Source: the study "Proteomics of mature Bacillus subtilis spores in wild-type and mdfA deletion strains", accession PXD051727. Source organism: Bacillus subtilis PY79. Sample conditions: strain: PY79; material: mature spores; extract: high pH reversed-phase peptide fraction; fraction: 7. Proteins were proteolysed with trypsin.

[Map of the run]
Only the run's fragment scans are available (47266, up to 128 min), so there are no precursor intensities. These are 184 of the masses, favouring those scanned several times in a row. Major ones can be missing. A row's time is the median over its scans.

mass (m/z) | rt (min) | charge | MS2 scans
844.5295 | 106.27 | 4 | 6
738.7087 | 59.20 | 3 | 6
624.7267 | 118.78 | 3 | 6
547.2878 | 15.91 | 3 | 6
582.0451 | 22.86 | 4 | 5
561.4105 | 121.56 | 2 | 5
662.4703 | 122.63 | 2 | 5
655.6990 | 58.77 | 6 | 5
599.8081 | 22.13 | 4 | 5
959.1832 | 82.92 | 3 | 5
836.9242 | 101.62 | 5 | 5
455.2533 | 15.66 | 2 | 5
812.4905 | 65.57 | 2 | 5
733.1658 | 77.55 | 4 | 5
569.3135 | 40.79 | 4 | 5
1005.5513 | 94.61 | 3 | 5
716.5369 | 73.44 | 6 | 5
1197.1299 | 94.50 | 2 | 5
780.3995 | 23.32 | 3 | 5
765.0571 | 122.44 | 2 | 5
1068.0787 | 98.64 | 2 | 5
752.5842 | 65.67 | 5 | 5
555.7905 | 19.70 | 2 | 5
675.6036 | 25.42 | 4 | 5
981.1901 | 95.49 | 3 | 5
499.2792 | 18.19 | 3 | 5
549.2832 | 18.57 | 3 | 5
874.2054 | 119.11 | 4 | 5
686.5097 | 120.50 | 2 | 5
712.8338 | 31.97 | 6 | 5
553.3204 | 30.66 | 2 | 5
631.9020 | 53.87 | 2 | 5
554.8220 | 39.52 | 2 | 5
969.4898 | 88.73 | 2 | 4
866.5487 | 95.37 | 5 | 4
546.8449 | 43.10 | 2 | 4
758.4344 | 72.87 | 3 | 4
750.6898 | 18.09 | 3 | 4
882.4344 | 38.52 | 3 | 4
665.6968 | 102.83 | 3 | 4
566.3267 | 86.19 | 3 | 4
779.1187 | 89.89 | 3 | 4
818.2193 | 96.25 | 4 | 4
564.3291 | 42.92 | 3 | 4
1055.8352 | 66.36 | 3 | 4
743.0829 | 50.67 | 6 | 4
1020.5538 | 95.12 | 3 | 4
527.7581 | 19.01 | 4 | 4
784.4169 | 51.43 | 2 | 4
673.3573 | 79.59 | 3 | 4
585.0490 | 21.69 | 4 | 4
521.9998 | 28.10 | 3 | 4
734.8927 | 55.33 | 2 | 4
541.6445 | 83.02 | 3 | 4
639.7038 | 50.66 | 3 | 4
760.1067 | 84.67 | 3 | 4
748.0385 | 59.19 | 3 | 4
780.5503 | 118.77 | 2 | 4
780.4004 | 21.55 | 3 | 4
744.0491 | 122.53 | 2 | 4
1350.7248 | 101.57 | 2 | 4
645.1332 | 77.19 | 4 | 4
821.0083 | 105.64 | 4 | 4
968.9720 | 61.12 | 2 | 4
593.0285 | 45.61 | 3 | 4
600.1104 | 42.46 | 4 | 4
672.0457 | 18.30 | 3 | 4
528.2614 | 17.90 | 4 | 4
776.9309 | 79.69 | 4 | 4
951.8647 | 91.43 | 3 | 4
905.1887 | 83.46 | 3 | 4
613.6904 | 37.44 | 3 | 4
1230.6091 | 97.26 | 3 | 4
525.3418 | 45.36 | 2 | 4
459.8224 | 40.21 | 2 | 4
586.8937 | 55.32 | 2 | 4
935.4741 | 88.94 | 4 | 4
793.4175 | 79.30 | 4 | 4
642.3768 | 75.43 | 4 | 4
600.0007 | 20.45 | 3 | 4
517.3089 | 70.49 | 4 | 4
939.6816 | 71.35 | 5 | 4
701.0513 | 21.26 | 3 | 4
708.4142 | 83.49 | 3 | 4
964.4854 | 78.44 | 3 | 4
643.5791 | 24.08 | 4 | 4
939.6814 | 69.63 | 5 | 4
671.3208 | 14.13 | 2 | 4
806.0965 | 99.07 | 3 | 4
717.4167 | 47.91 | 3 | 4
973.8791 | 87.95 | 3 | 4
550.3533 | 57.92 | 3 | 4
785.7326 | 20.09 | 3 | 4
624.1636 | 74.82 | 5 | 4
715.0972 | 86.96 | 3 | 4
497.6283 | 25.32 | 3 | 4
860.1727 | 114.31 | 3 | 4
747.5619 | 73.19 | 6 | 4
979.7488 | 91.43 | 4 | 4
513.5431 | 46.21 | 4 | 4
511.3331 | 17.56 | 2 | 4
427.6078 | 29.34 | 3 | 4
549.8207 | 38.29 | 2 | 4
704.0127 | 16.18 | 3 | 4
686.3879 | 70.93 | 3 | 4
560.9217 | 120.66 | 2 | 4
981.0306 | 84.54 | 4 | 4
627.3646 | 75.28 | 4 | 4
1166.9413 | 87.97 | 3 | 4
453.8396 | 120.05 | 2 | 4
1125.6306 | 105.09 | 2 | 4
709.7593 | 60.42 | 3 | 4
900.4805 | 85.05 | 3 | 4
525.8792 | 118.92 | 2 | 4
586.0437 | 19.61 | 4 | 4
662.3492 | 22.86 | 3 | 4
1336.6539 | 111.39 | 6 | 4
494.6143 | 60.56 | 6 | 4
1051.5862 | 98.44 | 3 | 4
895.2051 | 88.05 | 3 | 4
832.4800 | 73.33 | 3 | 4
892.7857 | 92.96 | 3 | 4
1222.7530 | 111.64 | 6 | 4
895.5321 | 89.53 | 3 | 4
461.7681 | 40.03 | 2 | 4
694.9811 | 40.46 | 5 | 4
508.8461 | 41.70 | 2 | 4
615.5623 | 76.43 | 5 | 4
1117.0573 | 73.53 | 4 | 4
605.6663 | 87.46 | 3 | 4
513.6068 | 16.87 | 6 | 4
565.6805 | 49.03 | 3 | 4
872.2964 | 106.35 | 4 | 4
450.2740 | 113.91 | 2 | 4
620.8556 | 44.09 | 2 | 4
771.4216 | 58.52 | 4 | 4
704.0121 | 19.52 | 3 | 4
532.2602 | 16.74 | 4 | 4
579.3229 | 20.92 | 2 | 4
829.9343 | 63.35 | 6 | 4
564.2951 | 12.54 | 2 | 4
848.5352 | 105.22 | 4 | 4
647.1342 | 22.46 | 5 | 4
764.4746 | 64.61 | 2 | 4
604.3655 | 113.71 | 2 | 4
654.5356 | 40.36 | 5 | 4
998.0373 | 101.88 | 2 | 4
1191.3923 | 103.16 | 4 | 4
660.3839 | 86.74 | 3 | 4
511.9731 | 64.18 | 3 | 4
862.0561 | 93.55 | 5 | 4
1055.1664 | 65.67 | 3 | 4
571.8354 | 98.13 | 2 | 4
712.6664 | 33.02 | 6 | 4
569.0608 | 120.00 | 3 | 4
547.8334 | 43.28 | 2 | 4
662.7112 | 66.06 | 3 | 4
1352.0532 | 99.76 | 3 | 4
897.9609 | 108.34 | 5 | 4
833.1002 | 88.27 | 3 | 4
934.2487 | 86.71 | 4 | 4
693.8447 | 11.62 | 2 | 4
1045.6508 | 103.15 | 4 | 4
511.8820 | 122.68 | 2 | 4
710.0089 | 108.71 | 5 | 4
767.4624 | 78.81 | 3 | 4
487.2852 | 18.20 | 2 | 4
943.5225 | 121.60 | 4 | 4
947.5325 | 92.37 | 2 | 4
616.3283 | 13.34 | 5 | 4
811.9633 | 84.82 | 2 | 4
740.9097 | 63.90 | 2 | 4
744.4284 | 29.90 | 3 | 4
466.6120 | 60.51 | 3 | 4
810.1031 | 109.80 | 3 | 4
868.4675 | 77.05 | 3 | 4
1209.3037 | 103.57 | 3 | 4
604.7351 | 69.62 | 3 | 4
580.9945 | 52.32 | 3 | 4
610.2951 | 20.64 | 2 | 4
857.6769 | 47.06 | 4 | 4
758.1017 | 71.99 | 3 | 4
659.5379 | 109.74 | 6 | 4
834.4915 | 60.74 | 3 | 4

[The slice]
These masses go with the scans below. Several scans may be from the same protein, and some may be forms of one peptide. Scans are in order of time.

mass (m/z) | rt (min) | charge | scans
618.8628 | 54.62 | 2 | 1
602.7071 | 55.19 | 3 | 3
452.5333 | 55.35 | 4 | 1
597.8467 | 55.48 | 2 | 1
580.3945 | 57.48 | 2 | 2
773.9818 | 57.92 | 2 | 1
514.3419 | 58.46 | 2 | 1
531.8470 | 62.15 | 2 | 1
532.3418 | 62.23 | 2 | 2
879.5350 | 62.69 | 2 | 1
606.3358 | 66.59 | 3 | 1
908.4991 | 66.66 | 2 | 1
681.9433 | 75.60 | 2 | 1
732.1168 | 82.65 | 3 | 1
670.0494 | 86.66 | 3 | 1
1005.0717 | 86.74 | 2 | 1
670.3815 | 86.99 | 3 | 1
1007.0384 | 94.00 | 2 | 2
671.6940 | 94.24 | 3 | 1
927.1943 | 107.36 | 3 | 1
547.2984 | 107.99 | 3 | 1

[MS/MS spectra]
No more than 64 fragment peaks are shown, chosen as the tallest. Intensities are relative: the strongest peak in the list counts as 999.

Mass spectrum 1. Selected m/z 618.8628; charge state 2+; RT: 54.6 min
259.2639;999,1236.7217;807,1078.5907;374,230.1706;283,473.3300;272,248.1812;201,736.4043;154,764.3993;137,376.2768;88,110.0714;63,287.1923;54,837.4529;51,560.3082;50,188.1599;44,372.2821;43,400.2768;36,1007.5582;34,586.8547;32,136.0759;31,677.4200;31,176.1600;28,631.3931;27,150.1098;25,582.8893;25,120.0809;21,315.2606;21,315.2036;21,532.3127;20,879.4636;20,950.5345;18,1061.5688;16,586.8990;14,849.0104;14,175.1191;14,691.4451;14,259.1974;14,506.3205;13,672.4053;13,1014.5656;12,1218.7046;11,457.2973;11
Leading candidate: (tmt)-GLC(cam)GFPK(tmt)
Probability: 99%
Protein: 1-deoxy-D-xylulose-5-phosphate synthase (dxs, P54523)
Matched peaks:
imm F	120.0809
intact tag	230.1706
a1	259.1974
b1	287.1923
a2	372.2821
y1	376.2768
b2	400.2768
y2	473.3300
a3	532.3127
b3	560.3082
y4	677.4200
a5	736.4043
b5	764.3993
y5	837.4529
y6	950.5345
p	1236.7217

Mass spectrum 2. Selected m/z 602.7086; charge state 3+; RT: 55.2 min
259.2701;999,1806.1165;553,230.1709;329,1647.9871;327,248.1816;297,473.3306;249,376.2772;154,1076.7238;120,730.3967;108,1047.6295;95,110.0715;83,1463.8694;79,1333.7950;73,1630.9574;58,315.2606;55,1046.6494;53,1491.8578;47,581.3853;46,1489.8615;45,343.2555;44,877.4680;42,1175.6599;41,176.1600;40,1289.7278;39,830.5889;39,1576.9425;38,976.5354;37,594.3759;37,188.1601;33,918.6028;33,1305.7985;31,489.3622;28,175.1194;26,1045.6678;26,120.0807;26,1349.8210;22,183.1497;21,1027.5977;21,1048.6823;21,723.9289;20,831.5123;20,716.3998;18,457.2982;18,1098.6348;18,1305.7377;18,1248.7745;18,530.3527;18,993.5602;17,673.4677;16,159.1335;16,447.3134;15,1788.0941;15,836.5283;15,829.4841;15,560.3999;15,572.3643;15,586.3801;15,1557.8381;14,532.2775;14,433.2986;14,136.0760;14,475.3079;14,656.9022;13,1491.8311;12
Leading candidate: (tmt)-INTGDFVK(tmt)PK(tmt)
Probability: 99%
Protein: 1-deoxy-D-xylulose-5-phosphate synthase (dxs, P54523)
Matched peaks:
imm F	120.0807
intact tag	230.1709
a1	315.2606
b1	343.2555
y1	376.2772
b2	457.2982
y2	473.3306
a3	530.3527
y9-NH3++	723.9289
b5	730.3967
y3	830.5889
b6	877.4680
b7	976.5354
y5	1076.7238
y7	1248.7745
a8	1305.7985
b8	1333.7950
y8	1349.8210
y9	1463.8694
p	1806.1165

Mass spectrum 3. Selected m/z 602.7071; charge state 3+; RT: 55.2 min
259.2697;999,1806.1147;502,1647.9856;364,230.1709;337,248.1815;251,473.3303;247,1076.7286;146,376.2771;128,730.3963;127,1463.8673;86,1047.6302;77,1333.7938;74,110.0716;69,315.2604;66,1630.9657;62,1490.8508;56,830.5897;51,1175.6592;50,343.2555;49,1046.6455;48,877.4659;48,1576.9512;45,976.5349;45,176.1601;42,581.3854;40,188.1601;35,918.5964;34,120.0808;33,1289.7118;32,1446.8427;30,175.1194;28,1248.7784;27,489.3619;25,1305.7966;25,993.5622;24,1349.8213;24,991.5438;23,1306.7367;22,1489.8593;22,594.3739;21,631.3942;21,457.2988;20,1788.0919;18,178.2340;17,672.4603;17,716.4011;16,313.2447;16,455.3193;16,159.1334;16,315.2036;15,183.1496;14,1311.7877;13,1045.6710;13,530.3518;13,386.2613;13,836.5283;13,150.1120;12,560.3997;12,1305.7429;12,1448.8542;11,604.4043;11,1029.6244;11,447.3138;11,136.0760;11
Same precursor as scan 2 and at about the same time. The peaks in common include scan 2's b8, y1, y2, y3, y5, y7, y8 and y9.
Leading candidate: (tmt)-INTGDFVK(tmt)PK(tmt)
Probability: 99%
Protein: 1-deoxy-D-xylulose-5-phosphate synthase (dxs, P54523)
Matched peaks:
imm F	120.0808
intact tag	230.1709
a1	315.2604
b1	343.2555
y1	376.2771
y2-H2O	455.3193
b2	457.2988
y2	473.3303
a3	530.3518
internal FVK(tmt)	604.4043
b5	730.3963
y3	830.5897
b6	877.4659
b7	976.5349
y5	1076.7286
y7	1248.7784
a8	1305.7966
b8	1333.7938
y8	1349.8213
y9-NH3	1446.8427
y9	1463.8673
p	1806.1147

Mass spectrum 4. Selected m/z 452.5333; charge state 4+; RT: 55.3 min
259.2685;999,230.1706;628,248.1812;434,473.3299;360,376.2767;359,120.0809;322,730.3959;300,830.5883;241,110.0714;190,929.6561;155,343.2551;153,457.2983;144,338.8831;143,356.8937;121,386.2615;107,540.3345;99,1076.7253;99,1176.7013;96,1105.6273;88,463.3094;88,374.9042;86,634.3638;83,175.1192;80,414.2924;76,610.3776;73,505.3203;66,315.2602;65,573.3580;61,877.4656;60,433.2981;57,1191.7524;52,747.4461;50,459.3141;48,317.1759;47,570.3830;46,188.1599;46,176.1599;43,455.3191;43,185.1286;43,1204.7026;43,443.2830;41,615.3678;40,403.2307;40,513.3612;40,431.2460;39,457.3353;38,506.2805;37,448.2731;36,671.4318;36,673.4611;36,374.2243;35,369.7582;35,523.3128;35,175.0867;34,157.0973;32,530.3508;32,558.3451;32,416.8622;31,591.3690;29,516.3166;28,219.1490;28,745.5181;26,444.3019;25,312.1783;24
Leading candidate: (tmt)-INTGDFVK(tmt)PK(tmt) via the M+1 peak
Probability: 99%
Protein: 1-deoxy-D-xylulose-5-phosphate synthase (dxs, P54523)
Matched peaks:
imm F	120.0809
intact tag	230.1706
a1	315.2602
b1	343.2551
y1	376.2767
y2-H2O	455.3191
b2	457.2983
y2	473.3299
a3	530.3508
b3-H2O	540.3345
b3	558.3451
b4	615.3678
b5	730.3959
y3	830.5883
b6	877.4656
y4	929.6561
y5	1076.7253
y6	1191.7524

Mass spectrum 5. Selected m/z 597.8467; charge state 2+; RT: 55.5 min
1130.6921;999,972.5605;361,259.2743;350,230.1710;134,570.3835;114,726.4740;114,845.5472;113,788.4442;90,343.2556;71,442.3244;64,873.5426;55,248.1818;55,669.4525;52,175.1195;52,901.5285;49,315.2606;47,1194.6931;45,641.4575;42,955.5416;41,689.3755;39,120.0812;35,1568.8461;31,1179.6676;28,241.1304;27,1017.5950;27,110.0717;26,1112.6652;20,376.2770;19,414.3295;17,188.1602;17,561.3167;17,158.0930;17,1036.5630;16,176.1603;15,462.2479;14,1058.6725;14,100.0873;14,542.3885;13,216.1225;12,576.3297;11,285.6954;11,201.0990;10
Leading candidate: (tmt)-LVQVGFM(ox)R
Probability: 99%
Protein: Inositol 2-dehydrogenase/D-chiro-inositol 3-dehydrogenase (iolG, P26935)
Matched peaks:
imm F	120.0812
y1-NH3	158.0930
y1	175.1195
intact tag	230.1710
a1	315.2606
b1	343.2556
a2	414.3295
b2	442.3244
y4-CH4SO	462.2479
a3	542.3885
y5-CH4SO	561.3167
b3	570.3835
a4	641.4575
b4	669.4525
y6-CH4SO	689.3755
b5	726.4740
y7-CH4SO	788.4442
a6	845.5472
b6	873.5426
p	1194.6931

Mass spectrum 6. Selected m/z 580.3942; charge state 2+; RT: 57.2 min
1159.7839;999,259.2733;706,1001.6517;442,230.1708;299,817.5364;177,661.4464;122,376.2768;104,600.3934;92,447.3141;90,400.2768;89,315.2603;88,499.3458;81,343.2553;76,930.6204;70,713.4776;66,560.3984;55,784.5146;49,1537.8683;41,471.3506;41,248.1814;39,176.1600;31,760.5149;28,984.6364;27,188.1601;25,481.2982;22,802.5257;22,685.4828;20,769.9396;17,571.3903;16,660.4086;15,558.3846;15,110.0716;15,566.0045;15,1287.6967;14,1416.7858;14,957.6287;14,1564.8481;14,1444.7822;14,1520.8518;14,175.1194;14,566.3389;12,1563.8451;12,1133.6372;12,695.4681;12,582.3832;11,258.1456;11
Leading candidate: (tmt)-IGVTLAK(tmt)
Probability: 99%
Protein: tRNA (Adenosine(37)-N6)-threonylcarbamoyltransferase complex dimerization subunit type 1 TsaB (tsaB, A0AC62A2C2)
Matched peaks:
intact tag	230.1708
internal GVT	258.1456
a1	315.2603
b1	343.2553
y1	376.2768
b2	400.2768
y2	447.3141
a3	471.3506
b3	499.3458
y3	560.3984
p-H2O++	571.3903
b4-H2O	582.3832
b4	600.3934
y4	661.4464
a5	685.4828
b5-H2O	695.4681
b5	713.4776
y5	760.5149
b6	784.5146
y6	817.5364
p	1159.7839

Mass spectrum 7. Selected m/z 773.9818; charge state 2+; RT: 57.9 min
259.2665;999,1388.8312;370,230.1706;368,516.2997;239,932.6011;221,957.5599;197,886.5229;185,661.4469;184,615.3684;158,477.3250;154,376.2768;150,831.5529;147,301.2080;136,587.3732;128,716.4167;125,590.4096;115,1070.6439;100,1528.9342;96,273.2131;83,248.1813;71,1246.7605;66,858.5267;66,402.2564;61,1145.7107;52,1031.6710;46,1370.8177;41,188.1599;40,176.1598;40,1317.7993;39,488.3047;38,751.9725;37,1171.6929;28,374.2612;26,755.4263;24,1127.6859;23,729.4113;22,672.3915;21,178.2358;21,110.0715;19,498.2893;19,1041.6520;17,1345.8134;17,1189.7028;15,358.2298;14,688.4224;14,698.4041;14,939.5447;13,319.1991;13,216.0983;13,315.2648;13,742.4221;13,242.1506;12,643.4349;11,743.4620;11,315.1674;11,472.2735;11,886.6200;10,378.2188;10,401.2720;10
Leading candidate: (tmt)-ATNVTGIALTK(tmt)
Probability: 99%
Protein: Signal recognition particle receptor FtsY (ftsY, P51835)
Matched peaks:
internal TN	216.0983
intact tag	230.1706
internal GIA	242.1506
a1	273.2131
b1	301.2080
internal TNV	315.1674
a2	374.2612
y1	376.2768
b2	402.2564
y2	477.3250
a3	488.3047
b3-H2O	498.2893
b3	516.2997
a4	587.3732
y3	590.4096
b4	615.3684
y4-H2O	643.4349
y4	661.4469
a5	688.4224
b5-H2O	698.4041
b5	716.4167
b6-H2O	755.4263
y6	831.5529
a7	858.5267
b7	886.5229
y7	932.6011
b8-H2O	939.5447
b8	957.5599
y8	1031.6710
b9	1070.6439
y9	1145.7107
b10	1171.6929
y10	1246.7605

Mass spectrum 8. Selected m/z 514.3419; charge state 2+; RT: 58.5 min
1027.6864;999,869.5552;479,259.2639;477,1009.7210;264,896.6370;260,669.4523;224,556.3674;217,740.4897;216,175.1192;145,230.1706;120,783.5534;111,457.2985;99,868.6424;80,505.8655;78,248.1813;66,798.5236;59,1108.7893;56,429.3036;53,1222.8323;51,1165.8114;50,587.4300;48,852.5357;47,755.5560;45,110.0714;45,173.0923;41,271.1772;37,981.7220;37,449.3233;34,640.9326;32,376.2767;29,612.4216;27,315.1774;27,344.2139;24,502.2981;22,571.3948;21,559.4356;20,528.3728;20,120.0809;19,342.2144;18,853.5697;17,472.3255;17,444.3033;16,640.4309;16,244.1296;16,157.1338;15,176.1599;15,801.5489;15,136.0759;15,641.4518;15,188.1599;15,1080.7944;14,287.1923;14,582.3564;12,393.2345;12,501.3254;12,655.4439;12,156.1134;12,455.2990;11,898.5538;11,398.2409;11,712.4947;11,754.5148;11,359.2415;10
Leading candidate: (tmt)-GGIVLAIR
Probability: 90%
Protein: Signal recognition particle receptor FtsY (ftsY, P51835)
Matched peaks:
y1	175.1192
intact tag	230.1706
y2-NH3	271.1772
b1	287.1923
y3-NH3	342.2144
b2	344.2139
y3	359.2415
a3	429.3036
y4-NH3	455.2990
b3	457.2985
y4	472.3255
a4	528.3728
b4	556.3674
y5	571.3948
a5	641.4518
b5	669.4523
a6	712.4947
b6	740.4897
b7	853.5697
p	1027.6864

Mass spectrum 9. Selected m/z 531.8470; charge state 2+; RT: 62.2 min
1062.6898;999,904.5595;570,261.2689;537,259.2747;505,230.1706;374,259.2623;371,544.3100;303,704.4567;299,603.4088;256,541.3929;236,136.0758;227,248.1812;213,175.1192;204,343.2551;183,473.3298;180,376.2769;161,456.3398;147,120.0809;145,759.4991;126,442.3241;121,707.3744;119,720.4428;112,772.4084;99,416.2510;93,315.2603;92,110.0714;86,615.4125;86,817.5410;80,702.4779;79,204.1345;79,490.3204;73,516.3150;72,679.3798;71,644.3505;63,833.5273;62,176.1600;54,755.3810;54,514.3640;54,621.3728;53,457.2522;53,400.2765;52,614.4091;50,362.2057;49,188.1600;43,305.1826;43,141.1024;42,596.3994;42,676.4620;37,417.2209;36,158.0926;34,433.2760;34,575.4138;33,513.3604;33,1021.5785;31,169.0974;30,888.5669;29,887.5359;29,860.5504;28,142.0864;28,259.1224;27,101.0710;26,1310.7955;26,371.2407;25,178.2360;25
Leading candidate: (tmt)-LVVYIAR
Probability: 99%
Protein: RNA polymerase sigma-E factor (sigE, P06222)
Matched peaks:
imm Y	136.0758
y1-NH3	158.0926
y1	175.1192
intact tag	230.1706
a1	315.2603
b1	343.2551
b2	442.3241
b3	541.3929
y5	621.3728
a4	676.4620
b4	704.4567
y6	720.4428
b5	817.5410
p	1062.6898
Probable co-eluting peptide: (tmt)-WQYIQNLNQR, charge 3, m/z 531.29; its peaks: y3 417.2209, b2 544.3100, y5 644.3505, b3 707.3744, y6 772.4084

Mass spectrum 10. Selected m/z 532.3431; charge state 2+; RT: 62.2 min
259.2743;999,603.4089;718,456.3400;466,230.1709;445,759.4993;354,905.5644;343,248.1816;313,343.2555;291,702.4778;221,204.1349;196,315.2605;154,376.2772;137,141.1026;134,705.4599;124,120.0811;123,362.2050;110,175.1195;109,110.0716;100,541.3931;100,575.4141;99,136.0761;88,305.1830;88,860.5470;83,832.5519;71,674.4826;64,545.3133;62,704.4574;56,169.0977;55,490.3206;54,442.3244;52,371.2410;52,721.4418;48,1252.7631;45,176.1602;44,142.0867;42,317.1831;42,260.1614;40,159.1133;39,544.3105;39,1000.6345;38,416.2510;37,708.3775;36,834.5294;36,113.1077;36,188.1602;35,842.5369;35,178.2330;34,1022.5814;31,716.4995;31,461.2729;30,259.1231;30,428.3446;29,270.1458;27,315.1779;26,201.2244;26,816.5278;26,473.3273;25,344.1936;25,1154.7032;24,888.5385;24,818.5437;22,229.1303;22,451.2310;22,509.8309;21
Leading candidate: (tmt)-LVVYIAR via the M+1 peak
Probability: 60%
Protein: RNA polymerase sigma-E factor (sigE, P06222), if the peptide is right
Matched peaks:
imm Y	136.0761
y1	175.1195
y2-NH3	229.1303
intact tag	230.1709
a1	315.2605
b1	343.2555
b2	442.3244
b3	541.3931
b4	704.4574
b4 isotope	705.4599

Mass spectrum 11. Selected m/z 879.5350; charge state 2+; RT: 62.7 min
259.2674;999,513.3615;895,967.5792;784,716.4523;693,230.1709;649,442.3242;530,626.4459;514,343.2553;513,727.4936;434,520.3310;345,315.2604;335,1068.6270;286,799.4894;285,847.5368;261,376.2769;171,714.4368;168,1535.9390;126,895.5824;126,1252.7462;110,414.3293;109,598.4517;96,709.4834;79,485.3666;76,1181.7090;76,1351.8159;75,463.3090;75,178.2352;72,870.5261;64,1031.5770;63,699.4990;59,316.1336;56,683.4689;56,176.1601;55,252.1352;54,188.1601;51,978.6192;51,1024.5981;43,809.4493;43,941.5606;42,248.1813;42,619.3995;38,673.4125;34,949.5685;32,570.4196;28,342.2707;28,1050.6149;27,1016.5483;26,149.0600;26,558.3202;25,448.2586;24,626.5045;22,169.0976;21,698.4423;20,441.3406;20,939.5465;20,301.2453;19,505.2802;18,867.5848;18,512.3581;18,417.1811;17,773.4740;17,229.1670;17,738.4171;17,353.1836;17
Leading candidate: (tmt)-IVAITPAM(ox)PVGSK(tmt)
Probability: 99%
Protein: 1-deoxy-D-xylulose-5-phosphate synthase (dxs, P54523)
Matched peaks:
internal PA	169.0976
intact tag	230.1709
a1	315.2604
internal PAM(ox)	316.1336
b1	343.2553
y1	376.2769
a2	414.3293
internal TPAM(ox)	417.1811
b2	442.3242
y2	463.3090
a3	485.3666
b3	513.3615
y3	520.3310
a4	598.4517
y4	619.3995
b4	626.4459
y5-H2O	698.4423
a5	699.4990
b5-H2O	709.4834
y5	716.4523
b5	727.4936
y6-CH4SO	799.4894
p-CH4SO++	847.5368
a7	867.5848
p-H2O++	870.5261
b7	895.5824
y8-CH4SO	967.5792
b8-CH4SO	978.6192
y8	1031.5770
y9-CH4SO	1068.6270
y10-CH4SO	1181.7090
y11-CH4SO	1252.7462
y12-CH4SO	1351.8159

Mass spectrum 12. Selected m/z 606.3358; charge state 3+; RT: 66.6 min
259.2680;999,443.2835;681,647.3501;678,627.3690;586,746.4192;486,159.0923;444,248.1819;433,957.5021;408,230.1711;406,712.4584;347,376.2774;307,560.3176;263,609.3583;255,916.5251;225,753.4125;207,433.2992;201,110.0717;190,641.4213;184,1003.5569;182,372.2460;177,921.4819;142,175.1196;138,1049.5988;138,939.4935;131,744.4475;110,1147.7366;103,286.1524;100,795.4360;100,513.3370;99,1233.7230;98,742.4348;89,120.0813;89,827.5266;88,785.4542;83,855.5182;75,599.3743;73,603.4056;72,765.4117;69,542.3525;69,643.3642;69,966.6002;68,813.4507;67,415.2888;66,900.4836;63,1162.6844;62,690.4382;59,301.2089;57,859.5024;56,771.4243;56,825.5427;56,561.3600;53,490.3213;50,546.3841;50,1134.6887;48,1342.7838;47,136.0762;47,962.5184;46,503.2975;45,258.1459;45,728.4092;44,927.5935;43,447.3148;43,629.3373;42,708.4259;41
Leading candidate: (tmt)-AAAPSWSGLVSGTVQR via the M+1 peak
Probability: 99%
Protein: 1-deoxy-D-xylulose-5-phosphate synthase (dxs, P54523)
Matched peaks:
imm W	159.0923
y1	175.1196
intact tag	230.1711
internal SGL	258.1459
y2-NH3	286.1524
b1	301.2089
b2	372.2460
a3	415.2888
b3	443.2835
y4	503.2975
y5	560.3176
a5	599.3743
b5-H2O	609.3583
b5	627.3690
y6-H2O	629.3373
y6	647.3501
y7-H2O	728.4092
y7	746.4192
a6	785.4542
b6-H2O	795.4360
b6	813.4507
y8	859.5024
b7	900.4836
y9	916.5251
b8-H2O	939.4935
b8	957.5021
y10	1003.5569

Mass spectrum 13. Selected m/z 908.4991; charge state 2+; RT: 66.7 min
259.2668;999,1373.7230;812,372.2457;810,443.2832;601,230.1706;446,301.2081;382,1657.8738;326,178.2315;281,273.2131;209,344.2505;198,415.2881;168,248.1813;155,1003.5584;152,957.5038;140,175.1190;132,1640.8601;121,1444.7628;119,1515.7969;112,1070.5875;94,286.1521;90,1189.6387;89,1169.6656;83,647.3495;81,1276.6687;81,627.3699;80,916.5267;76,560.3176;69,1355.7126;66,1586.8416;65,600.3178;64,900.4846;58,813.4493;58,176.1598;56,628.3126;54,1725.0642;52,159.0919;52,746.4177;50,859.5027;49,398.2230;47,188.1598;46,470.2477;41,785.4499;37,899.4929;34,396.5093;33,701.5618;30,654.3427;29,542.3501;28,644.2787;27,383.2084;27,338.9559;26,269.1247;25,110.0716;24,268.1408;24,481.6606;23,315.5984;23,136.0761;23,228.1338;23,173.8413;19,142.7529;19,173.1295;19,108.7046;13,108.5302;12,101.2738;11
Leading candidate: (tmt)-AAAPSWSGLVSGTVQR
Probability: 99%
Protein: 1-deoxy-D-xylulose-5-phosphate synthase (dxs, P54523)
Matched peaks:
imm W	159.0919
y1	175.1190
internal VQ	228.1338
intact tag	230.1706
a1	273.2131
y2-NH3	286.1521
b1	301.2081
a2	344.2505
b2	372.2457
a3	415.2881
b3	443.2832
y5	560.3176
b5	627.3699
internal PSWSGL	628.3126
y6	647.3495
y7	746.4177
a6	785.4499
b6	813.4493
y8	859.5027
p-H2O++	899.4929
b7	900.4846
y9	916.5267
b8	957.5038
y10	1003.5584
b9	1070.5875
b10	1169.6656
y11	1189.6387
y12	1276.6687
y13-H2O	1355.7126
y13	1373.7230
y14	1444.7628
y15	1515.7969

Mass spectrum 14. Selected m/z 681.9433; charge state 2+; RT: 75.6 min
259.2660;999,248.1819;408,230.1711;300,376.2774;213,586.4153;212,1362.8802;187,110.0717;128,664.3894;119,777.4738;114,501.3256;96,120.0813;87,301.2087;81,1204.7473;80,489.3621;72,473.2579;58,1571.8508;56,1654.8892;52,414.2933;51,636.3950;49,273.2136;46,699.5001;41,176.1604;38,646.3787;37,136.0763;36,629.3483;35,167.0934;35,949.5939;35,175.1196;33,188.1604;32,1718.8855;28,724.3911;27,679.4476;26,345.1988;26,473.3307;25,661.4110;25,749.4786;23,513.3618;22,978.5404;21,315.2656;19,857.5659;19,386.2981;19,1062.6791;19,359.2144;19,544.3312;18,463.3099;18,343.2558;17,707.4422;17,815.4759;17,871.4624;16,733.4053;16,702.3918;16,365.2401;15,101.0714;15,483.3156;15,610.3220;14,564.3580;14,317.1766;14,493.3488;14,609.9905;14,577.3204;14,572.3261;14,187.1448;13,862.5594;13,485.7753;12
Leading candidate: (tmt)-ALSYLPLK(tmt)
Probability: 99%
Protein: Farnesyl diphosphate phosphatase YisP (yisP, O06728)
Matched peaks:
imm Y	136.0763
intact tag	230.1711
a1	273.2136
b1	301.2087
y1	376.2774
a2	386.2981
b2	414.2933
a3	473.3307
b3-H2O	483.3156
y2	489.3621
b3	501.3256
y3	586.4153
a4	636.3950
b4-H2O	646.3787
b4	664.3894
y4	699.5001
a5	749.4786
b5	777.4738
y5	862.5594
y6	949.5939
y7	1062.6791
p	1362.8802

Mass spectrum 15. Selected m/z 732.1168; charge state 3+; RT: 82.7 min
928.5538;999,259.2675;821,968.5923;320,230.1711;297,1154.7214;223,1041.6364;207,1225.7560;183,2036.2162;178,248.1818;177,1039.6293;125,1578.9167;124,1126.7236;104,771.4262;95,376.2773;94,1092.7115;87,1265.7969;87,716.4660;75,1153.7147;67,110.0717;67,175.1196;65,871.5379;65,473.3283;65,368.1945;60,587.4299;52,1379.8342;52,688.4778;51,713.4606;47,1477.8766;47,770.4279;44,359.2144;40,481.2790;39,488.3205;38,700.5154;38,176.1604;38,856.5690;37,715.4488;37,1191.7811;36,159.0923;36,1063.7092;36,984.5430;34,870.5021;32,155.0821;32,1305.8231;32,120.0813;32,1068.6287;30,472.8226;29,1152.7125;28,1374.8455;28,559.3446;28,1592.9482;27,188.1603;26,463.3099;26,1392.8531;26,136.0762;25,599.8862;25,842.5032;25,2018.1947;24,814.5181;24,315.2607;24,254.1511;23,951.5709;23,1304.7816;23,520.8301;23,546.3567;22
Leading candidate: (tmt)-EK(tmt)PDILAPGVNIISLR via the M+1 peak
Probability: 99%
Protein: Serine protease AprX (aprX, O31788)
Matched peaks:
internal PG	155.0821
y1	175.1196
intact tag	230.1711
internal PGV	254.1511
b1	359.2144
internal PGVN	368.1945
internal PGVNI	481.2790
y4	488.3205
a2	688.4778
y6	715.4488
b2	716.4660
y7	814.5181
y8	871.5379
b4	928.5538
y9-NH3	951.5709
y9	968.5923
y10	1039.6293
b5	1041.6364
a6	1126.7236
y11	1152.7125
y11 isotope	1153.7147
b6	1154.7214
b7	1225.7560
y12	1265.7969
b9	1379.8342
y14	1477.8766
b11	1592.9482

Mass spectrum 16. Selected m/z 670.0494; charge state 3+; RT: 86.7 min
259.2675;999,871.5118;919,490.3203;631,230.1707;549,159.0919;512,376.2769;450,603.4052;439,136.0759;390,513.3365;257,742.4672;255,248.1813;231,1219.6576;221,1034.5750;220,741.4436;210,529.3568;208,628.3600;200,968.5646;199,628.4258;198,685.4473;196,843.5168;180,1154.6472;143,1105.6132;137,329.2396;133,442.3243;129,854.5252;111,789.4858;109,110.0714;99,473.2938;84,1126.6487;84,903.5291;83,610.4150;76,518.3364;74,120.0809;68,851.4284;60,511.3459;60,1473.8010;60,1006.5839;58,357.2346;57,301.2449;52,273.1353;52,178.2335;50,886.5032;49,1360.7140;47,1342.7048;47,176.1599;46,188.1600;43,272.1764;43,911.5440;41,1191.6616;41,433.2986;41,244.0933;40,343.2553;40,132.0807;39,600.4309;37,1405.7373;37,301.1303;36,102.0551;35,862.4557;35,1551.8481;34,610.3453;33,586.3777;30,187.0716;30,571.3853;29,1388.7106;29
Leading candidate: (tmt)-VLSVGGEYANWLNK(tmt)
Probability: 99%
Protein: Uncharacterized protein YqbN (yqbN, P45930) (or a close relative)
Matched peaks:
imm E	102.0551
imm Y	136.0759
imm W	159.0919
internal GE	187.0716
intact tag	230.1707
internal GGE	244.0933
internal NW-CO	273.1353
internal NW	301.1303
a1	301.2449
b1	329.2396
y1	376.2769
b2	442.3243
y2-NH3	473.2938
y2	490.3203
b3-H2O	511.3459
b3	529.3568
y3-NH3	586.3777
a4	600.4309
y3	603.4052
b4-H2O	610.4150
b4	628.4258
b5	685.4473
b6	742.4672
y4	789.4858
a7	843.5168
b7	871.5118
y5-NH3	886.5032
y5	903.5291
a8	1006.5839
b8	1034.5750
b9	1105.6132
a10	1191.6616
b10	1219.6576
b11-NH3	1388.7106
b11	1405.7373

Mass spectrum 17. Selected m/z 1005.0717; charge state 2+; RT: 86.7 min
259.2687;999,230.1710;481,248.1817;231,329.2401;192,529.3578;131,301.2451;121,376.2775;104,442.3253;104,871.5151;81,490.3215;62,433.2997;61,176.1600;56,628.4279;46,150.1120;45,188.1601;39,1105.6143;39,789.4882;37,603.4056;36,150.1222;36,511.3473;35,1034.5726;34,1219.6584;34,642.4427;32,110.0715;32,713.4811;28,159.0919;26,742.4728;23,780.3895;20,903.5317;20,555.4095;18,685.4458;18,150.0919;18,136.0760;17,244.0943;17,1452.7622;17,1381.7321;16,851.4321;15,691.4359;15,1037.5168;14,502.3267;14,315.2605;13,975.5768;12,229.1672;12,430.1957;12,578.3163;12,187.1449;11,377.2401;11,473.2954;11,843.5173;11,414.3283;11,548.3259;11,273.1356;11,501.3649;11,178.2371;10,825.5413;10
Leading candidate: (tmt)-VLSVGGEYANWLNK(tmt) via the M+1 peak
Probability: 99%
Protein: Uncharacterized protein YqbN (yqbN, P45930) (or a close relative)
Matched peaks:
imm Y	136.0760
imm W	159.0919
intact tag	230.1710
internal GGE	244.0943
a1	301.2451
b1	329.2401
y1	376.2775
a2	414.3283
b2	442.3253
y2-NH3	473.2954
y2	490.3215
a3	501.3649
b3-H2O	511.3473
b3	529.3578
y3	603.4056
b4	628.4279
b5	685.4458
b6	742.4728
y4	789.4882
a7	843.5173
b7	871.5151
y5	903.5317
b8	1034.5726
b9	1105.6143
b10	1219.6584

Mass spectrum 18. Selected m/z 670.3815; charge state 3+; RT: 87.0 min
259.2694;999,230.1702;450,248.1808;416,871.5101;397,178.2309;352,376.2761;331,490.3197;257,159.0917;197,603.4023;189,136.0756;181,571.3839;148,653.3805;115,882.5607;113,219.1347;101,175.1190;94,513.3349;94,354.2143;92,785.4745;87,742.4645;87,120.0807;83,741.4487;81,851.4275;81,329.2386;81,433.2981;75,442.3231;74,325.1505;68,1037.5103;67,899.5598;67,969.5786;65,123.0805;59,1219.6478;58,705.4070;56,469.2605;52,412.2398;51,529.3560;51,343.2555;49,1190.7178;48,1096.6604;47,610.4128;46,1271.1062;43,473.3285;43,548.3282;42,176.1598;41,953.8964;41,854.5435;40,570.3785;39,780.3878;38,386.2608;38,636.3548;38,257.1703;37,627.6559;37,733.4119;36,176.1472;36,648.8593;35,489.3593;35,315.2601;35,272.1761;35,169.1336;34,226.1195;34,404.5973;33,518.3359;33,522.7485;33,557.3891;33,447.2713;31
Leading candidate: (tmt)-VLSVGGEYANWLNK(tmt) via the M+1 peak
Probability: 99%
Protein: Uncharacterized protein YqbN (yqbN, P45930) (or a close relative)
Matched peaks:
imm Y	136.0756
imm W	159.0917
intact tag	230.1702
b1	329.2386
y1	376.2761
b2	442.3231
y2	490.3197
b3	529.3560
y3	603.4023
b4-H2O	610.4128
b6	742.4645
b7	871.5101
b10	1219.6478

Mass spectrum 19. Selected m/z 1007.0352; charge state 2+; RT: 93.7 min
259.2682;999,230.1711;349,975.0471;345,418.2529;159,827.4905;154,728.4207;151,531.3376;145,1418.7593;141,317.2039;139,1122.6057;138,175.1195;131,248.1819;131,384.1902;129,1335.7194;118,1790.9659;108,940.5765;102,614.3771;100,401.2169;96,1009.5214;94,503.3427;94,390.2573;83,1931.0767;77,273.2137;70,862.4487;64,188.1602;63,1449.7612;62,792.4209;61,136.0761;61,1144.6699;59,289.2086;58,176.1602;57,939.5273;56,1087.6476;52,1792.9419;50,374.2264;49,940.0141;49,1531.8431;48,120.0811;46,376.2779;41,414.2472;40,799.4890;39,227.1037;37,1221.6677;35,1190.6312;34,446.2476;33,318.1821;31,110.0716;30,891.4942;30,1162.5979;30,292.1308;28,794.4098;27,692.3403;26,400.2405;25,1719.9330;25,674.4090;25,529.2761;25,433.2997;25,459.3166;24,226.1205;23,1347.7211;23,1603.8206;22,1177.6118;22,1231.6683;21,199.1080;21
Leading candidate: (tmt)-STLM(ox)NVLFGLYQPER
Probability: 99%
Protein: Guanosine import ATP-binding protein NupO (nupO, O05253)
Matched peaks:
imm F	120.0811
imm Y	136.0761
y1	175.1195
intact tag	230.1711
a1	289.2086
b1	317.2039
internal LFG	318.1821
y3-NH3	384.1902
a2	390.2573
b2-H2O	400.2405
y3	401.2169
b2	418.2529
a3	503.3427
y4	529.2761
b3	531.3376
b4-CH4SO	614.3771
y5	692.3403
b5-CH4SO	728.4207
b5	792.4209
b6-CH4SO	827.4905
y7	862.4487
b6	891.4942
b7-CH4SO	940.5765
p-CH4SO++	975.0471
y8	1009.5214
b8-CH4SO	1087.6476
y9	1122.6057
b9-CH4SO	1144.6699
y10	1221.6677
y11	1335.7194
y12-CH4SO	1418.7593
y13-CH4SO	1531.8431

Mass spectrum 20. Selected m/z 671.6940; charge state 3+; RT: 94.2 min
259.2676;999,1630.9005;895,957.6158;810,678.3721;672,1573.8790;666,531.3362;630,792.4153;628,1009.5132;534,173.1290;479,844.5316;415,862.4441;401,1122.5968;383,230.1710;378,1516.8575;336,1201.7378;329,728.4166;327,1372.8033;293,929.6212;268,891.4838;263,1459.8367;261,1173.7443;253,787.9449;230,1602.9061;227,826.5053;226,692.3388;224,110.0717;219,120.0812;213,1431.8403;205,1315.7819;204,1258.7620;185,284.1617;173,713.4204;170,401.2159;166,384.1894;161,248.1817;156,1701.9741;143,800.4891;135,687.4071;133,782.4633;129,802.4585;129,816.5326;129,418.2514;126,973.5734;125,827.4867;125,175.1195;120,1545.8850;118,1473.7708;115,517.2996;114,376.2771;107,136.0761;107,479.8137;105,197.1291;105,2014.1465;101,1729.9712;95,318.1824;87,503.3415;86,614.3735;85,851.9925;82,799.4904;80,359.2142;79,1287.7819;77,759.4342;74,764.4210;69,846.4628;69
Same neutral mass as scan 19, at another charge. Shared peaks include scan 19's b5, b6, y1, y3, y5, y7, y8 and y9.
Leading candidate: (tmt)-STLM(ox)NVLFGLYQPER
Probability: 99%
Protein: Guanosine import ATP-binding protein NupO (nupO, O05253)
Matched peaks:
imm F	120.0812
imm Y	136.0761
y1	175.1195
intact tag	230.1710
internal LFG	318.1824
y3-NH3	384.1894
y3	401.2159
b2	418.2514
a3	503.3415
b3	531.3362
b4-CH4SO	614.3735
b4	678.3721
y5	692.3388
b5-CH4SO	728.4166
a5	764.4210
b5	792.4153
b6-CH4SO	827.4867
y7	862.4441
b6	891.4838
y8	1009.5132
y9	1122.5968

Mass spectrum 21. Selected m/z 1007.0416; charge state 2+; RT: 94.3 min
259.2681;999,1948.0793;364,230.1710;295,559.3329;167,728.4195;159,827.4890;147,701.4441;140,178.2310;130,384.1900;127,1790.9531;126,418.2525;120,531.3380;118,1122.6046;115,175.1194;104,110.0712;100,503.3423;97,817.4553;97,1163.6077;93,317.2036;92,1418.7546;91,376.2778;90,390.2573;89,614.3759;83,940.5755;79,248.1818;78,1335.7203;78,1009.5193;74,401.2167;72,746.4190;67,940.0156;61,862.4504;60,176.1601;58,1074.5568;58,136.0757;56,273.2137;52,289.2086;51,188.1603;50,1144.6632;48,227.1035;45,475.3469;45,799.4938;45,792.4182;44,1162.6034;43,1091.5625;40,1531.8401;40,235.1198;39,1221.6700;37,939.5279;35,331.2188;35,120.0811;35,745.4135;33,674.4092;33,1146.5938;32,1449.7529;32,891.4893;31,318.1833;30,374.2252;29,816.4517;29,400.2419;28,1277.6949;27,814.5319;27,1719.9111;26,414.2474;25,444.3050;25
The same neutral mass as scan 20, in a different charge state and at about the same time. Shared peaks include scan 20's b3, b5, b6, y1, y3, y7, y8 and y9.
Leading candidate: (tmt)-STLM(ox)NVLFGLYQPER
Probability: 99%
Protein: Guanosine import ATP-binding protein NupO (nupO, O05253)
Matched peaks:
imm F	120.0811
imm Y	136.0757
y1	175.1194
intact tag	230.1710
a1	289.2086
b1	317.2036
internal LFG	318.1833
y3-NH3	384.1900
a2	390.2573
b2-H2O	400.2419
y3	401.2167
b2	418.2525
a3	503.3423
b3	531.3380
b4-CH4SO	614.3759
b5-CH4SO	728.4195
b5	792.4182
b6-CH4SO	827.4890
y7	862.4504
b6	891.4893
b7-CH4SO	940.5755
y8	1009.5193
y9	1122.6046
b9-CH4SO	1144.6632
y10	1221.6700
y11	1335.7203
y12-CH4SO	1418.7546
y13-CH4SO	1531.8401
Probable co-eluting peptide: (tmt)-TLDWATSSAIPPHYNFAVLPEVK(tmt), charge 3, m/z 1005.55; its peaks: y1 376.2778, b2 444.3050, y2 475.3469, b3 559.3329, y4 701.4441, b4 745.4135, y5 814.5319, b5 816.4517, b8 1091.5625, b9 1162.6034

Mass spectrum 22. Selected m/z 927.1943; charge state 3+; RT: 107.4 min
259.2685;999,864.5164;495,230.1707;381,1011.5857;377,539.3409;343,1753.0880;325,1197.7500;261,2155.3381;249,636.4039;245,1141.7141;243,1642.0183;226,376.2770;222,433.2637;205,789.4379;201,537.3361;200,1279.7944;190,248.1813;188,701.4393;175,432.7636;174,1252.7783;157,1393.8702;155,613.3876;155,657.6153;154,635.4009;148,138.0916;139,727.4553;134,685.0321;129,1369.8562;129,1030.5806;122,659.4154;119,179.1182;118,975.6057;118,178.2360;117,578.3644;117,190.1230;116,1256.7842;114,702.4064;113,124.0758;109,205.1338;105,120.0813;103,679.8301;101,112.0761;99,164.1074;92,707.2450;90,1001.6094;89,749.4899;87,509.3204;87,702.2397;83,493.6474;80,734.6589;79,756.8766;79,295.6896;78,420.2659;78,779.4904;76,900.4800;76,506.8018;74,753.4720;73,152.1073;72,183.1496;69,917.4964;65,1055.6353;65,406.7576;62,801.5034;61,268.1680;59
Leading candidate: (tmt)-HGLVLDFPIGENILLQSYYK(tmt) via the M+2 peak
Probability: 95%
Protein: Guanosine import ATP-binding protein NupO (nupO, O05253)
Matched peaks:
imm F	120.0813
intact tag	230.1707
internal PIG	268.1680
y1	376.2770
b6++	432.7636
b6++ isotope	433.2637
b3	537.3361
y2	539.3409
b4	636.4039
y3	702.4064
b5	749.4899
y4	789.4379
b6	864.5164
y5	917.4964
b7	1011.5857
y6	1030.5806

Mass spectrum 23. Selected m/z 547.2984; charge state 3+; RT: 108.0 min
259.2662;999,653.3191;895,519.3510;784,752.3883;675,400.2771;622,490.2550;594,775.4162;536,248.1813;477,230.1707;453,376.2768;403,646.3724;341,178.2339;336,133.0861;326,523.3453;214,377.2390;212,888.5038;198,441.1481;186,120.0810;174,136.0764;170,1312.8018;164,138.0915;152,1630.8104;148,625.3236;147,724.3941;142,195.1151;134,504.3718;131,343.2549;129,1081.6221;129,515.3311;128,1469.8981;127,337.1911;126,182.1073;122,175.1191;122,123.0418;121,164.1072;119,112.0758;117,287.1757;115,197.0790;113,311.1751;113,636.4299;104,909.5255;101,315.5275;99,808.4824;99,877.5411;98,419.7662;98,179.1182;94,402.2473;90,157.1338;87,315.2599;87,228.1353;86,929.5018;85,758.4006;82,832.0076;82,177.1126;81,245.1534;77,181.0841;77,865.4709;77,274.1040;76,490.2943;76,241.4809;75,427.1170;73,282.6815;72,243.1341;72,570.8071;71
Leading candidate: (tmt)-MEYVIEMLNIR
Probability: 99%
Protein: Guanosine import ATP-binding protein NupO (nupO, O05253)
Matched peaks:
imm Y	136.0764
y1	175.1191
intact tag	230.1707
y3	402.2473
b2	490.2550
y4	515.3311
a3	625.3236
y5	646.3724
b3	653.3191
a4	724.3941
b4	752.3883
y6	775.4162
b5	865.4709
y7	888.5038

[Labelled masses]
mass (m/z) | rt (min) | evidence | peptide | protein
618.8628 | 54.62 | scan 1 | (tmt)-GLC(cam)GFPK(tmt) | dxs
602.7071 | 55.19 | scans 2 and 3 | (tmt)-INTGDFVK(tmt)PK(tmt) | dxs
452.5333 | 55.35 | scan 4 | (tmt)-INTGDFVK(tmt)PK(tmt) via the M+1 peak | dxs
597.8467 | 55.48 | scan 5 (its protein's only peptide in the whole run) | (tmt)-LVQVGFM(ox)R | iolG (rests on one peptide)
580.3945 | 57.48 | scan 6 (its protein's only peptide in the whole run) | (tmt)-IGVTLAK(tmt) | tsaB (rests on one peptide)
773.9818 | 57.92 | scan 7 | (tmt)-ATNVTGIALTK(tmt) | ftsY
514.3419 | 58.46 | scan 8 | (tmt)-GGIVLAIR | ftsY
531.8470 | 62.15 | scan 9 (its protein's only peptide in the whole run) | (tmt)-LVVYIAR | sigE (rests on one peptide)
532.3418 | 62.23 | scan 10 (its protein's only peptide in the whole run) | (tmt)-LVVYIAR via the M+1 peak (uncertain) | sigE, if the peptide is right (rests on one peptide)
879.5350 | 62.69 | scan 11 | (tmt)-IVAITPAM(ox)PVGSK(tmt) | dxs
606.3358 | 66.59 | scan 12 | (tmt)-AAAPSWSGLVSGTVQR via the M+1 peak | dxs
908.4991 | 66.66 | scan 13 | (tmt)-AAAPSWSGLVSGTVQR | dxs
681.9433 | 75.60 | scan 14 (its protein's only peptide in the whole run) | (tmt)-ALSYLPLK(tmt) | yisP (rests on one peptide)
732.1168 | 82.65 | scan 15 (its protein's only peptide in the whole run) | (tmt)-EK(tmt)PDILAPGVNIISLR via the M+1 peak | aprX (rests on one peptide)
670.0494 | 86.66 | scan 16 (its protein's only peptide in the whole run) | (tmt)-VLSVGGEYANWLNK(tmt) | yqbN (or a close relative) (rests on one peptide)
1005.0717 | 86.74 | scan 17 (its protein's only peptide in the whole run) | (tmt)-VLSVGGEYANWLNK(tmt) via the M+1 peak | yqbN (or a close relative) (rests on one peptide)
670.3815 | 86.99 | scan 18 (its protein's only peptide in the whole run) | (tmt)-VLSVGGEYANWLNK(tmt) via the M+1 peak | yqbN (or a close relative) (rests on one peptide)
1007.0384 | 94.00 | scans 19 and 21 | (tmt)-STLM(ox)NVLFGLYQPER | nupO
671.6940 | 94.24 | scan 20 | (tmt)-STLM(ox)NVLFGLYQPER | nupO
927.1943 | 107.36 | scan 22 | (tmt)-HGLVLDFPIGENILLQSYYK(tmt) via the M+2 peak | nupO
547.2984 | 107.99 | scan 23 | (tmt)-MEYVIEMLNIR | nupO

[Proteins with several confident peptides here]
- Scans 1, 2, 3, 4, 11, 12 and 13: 4 peptides of 1-deoxy-D-xylulose-5-phosphate synthase (dxs, P54523). These scans cover residues 95-101, 303-328 and 336-348 of its 633 residues.
- Scans 7 and 8: 2 peptides of Signal recognition particle receptor FtsY (ftsY, P51835). These scans cover residues 264-274 and 281-288 of its 329 residues.
- Scans 19, 20, 21, 22 and 23: 3 peptides of Guanosine import ATP-binding protein NupO (nupO, O05253). These scans cover residues 1-11, 44-58 and 344-363 of its 510 residues.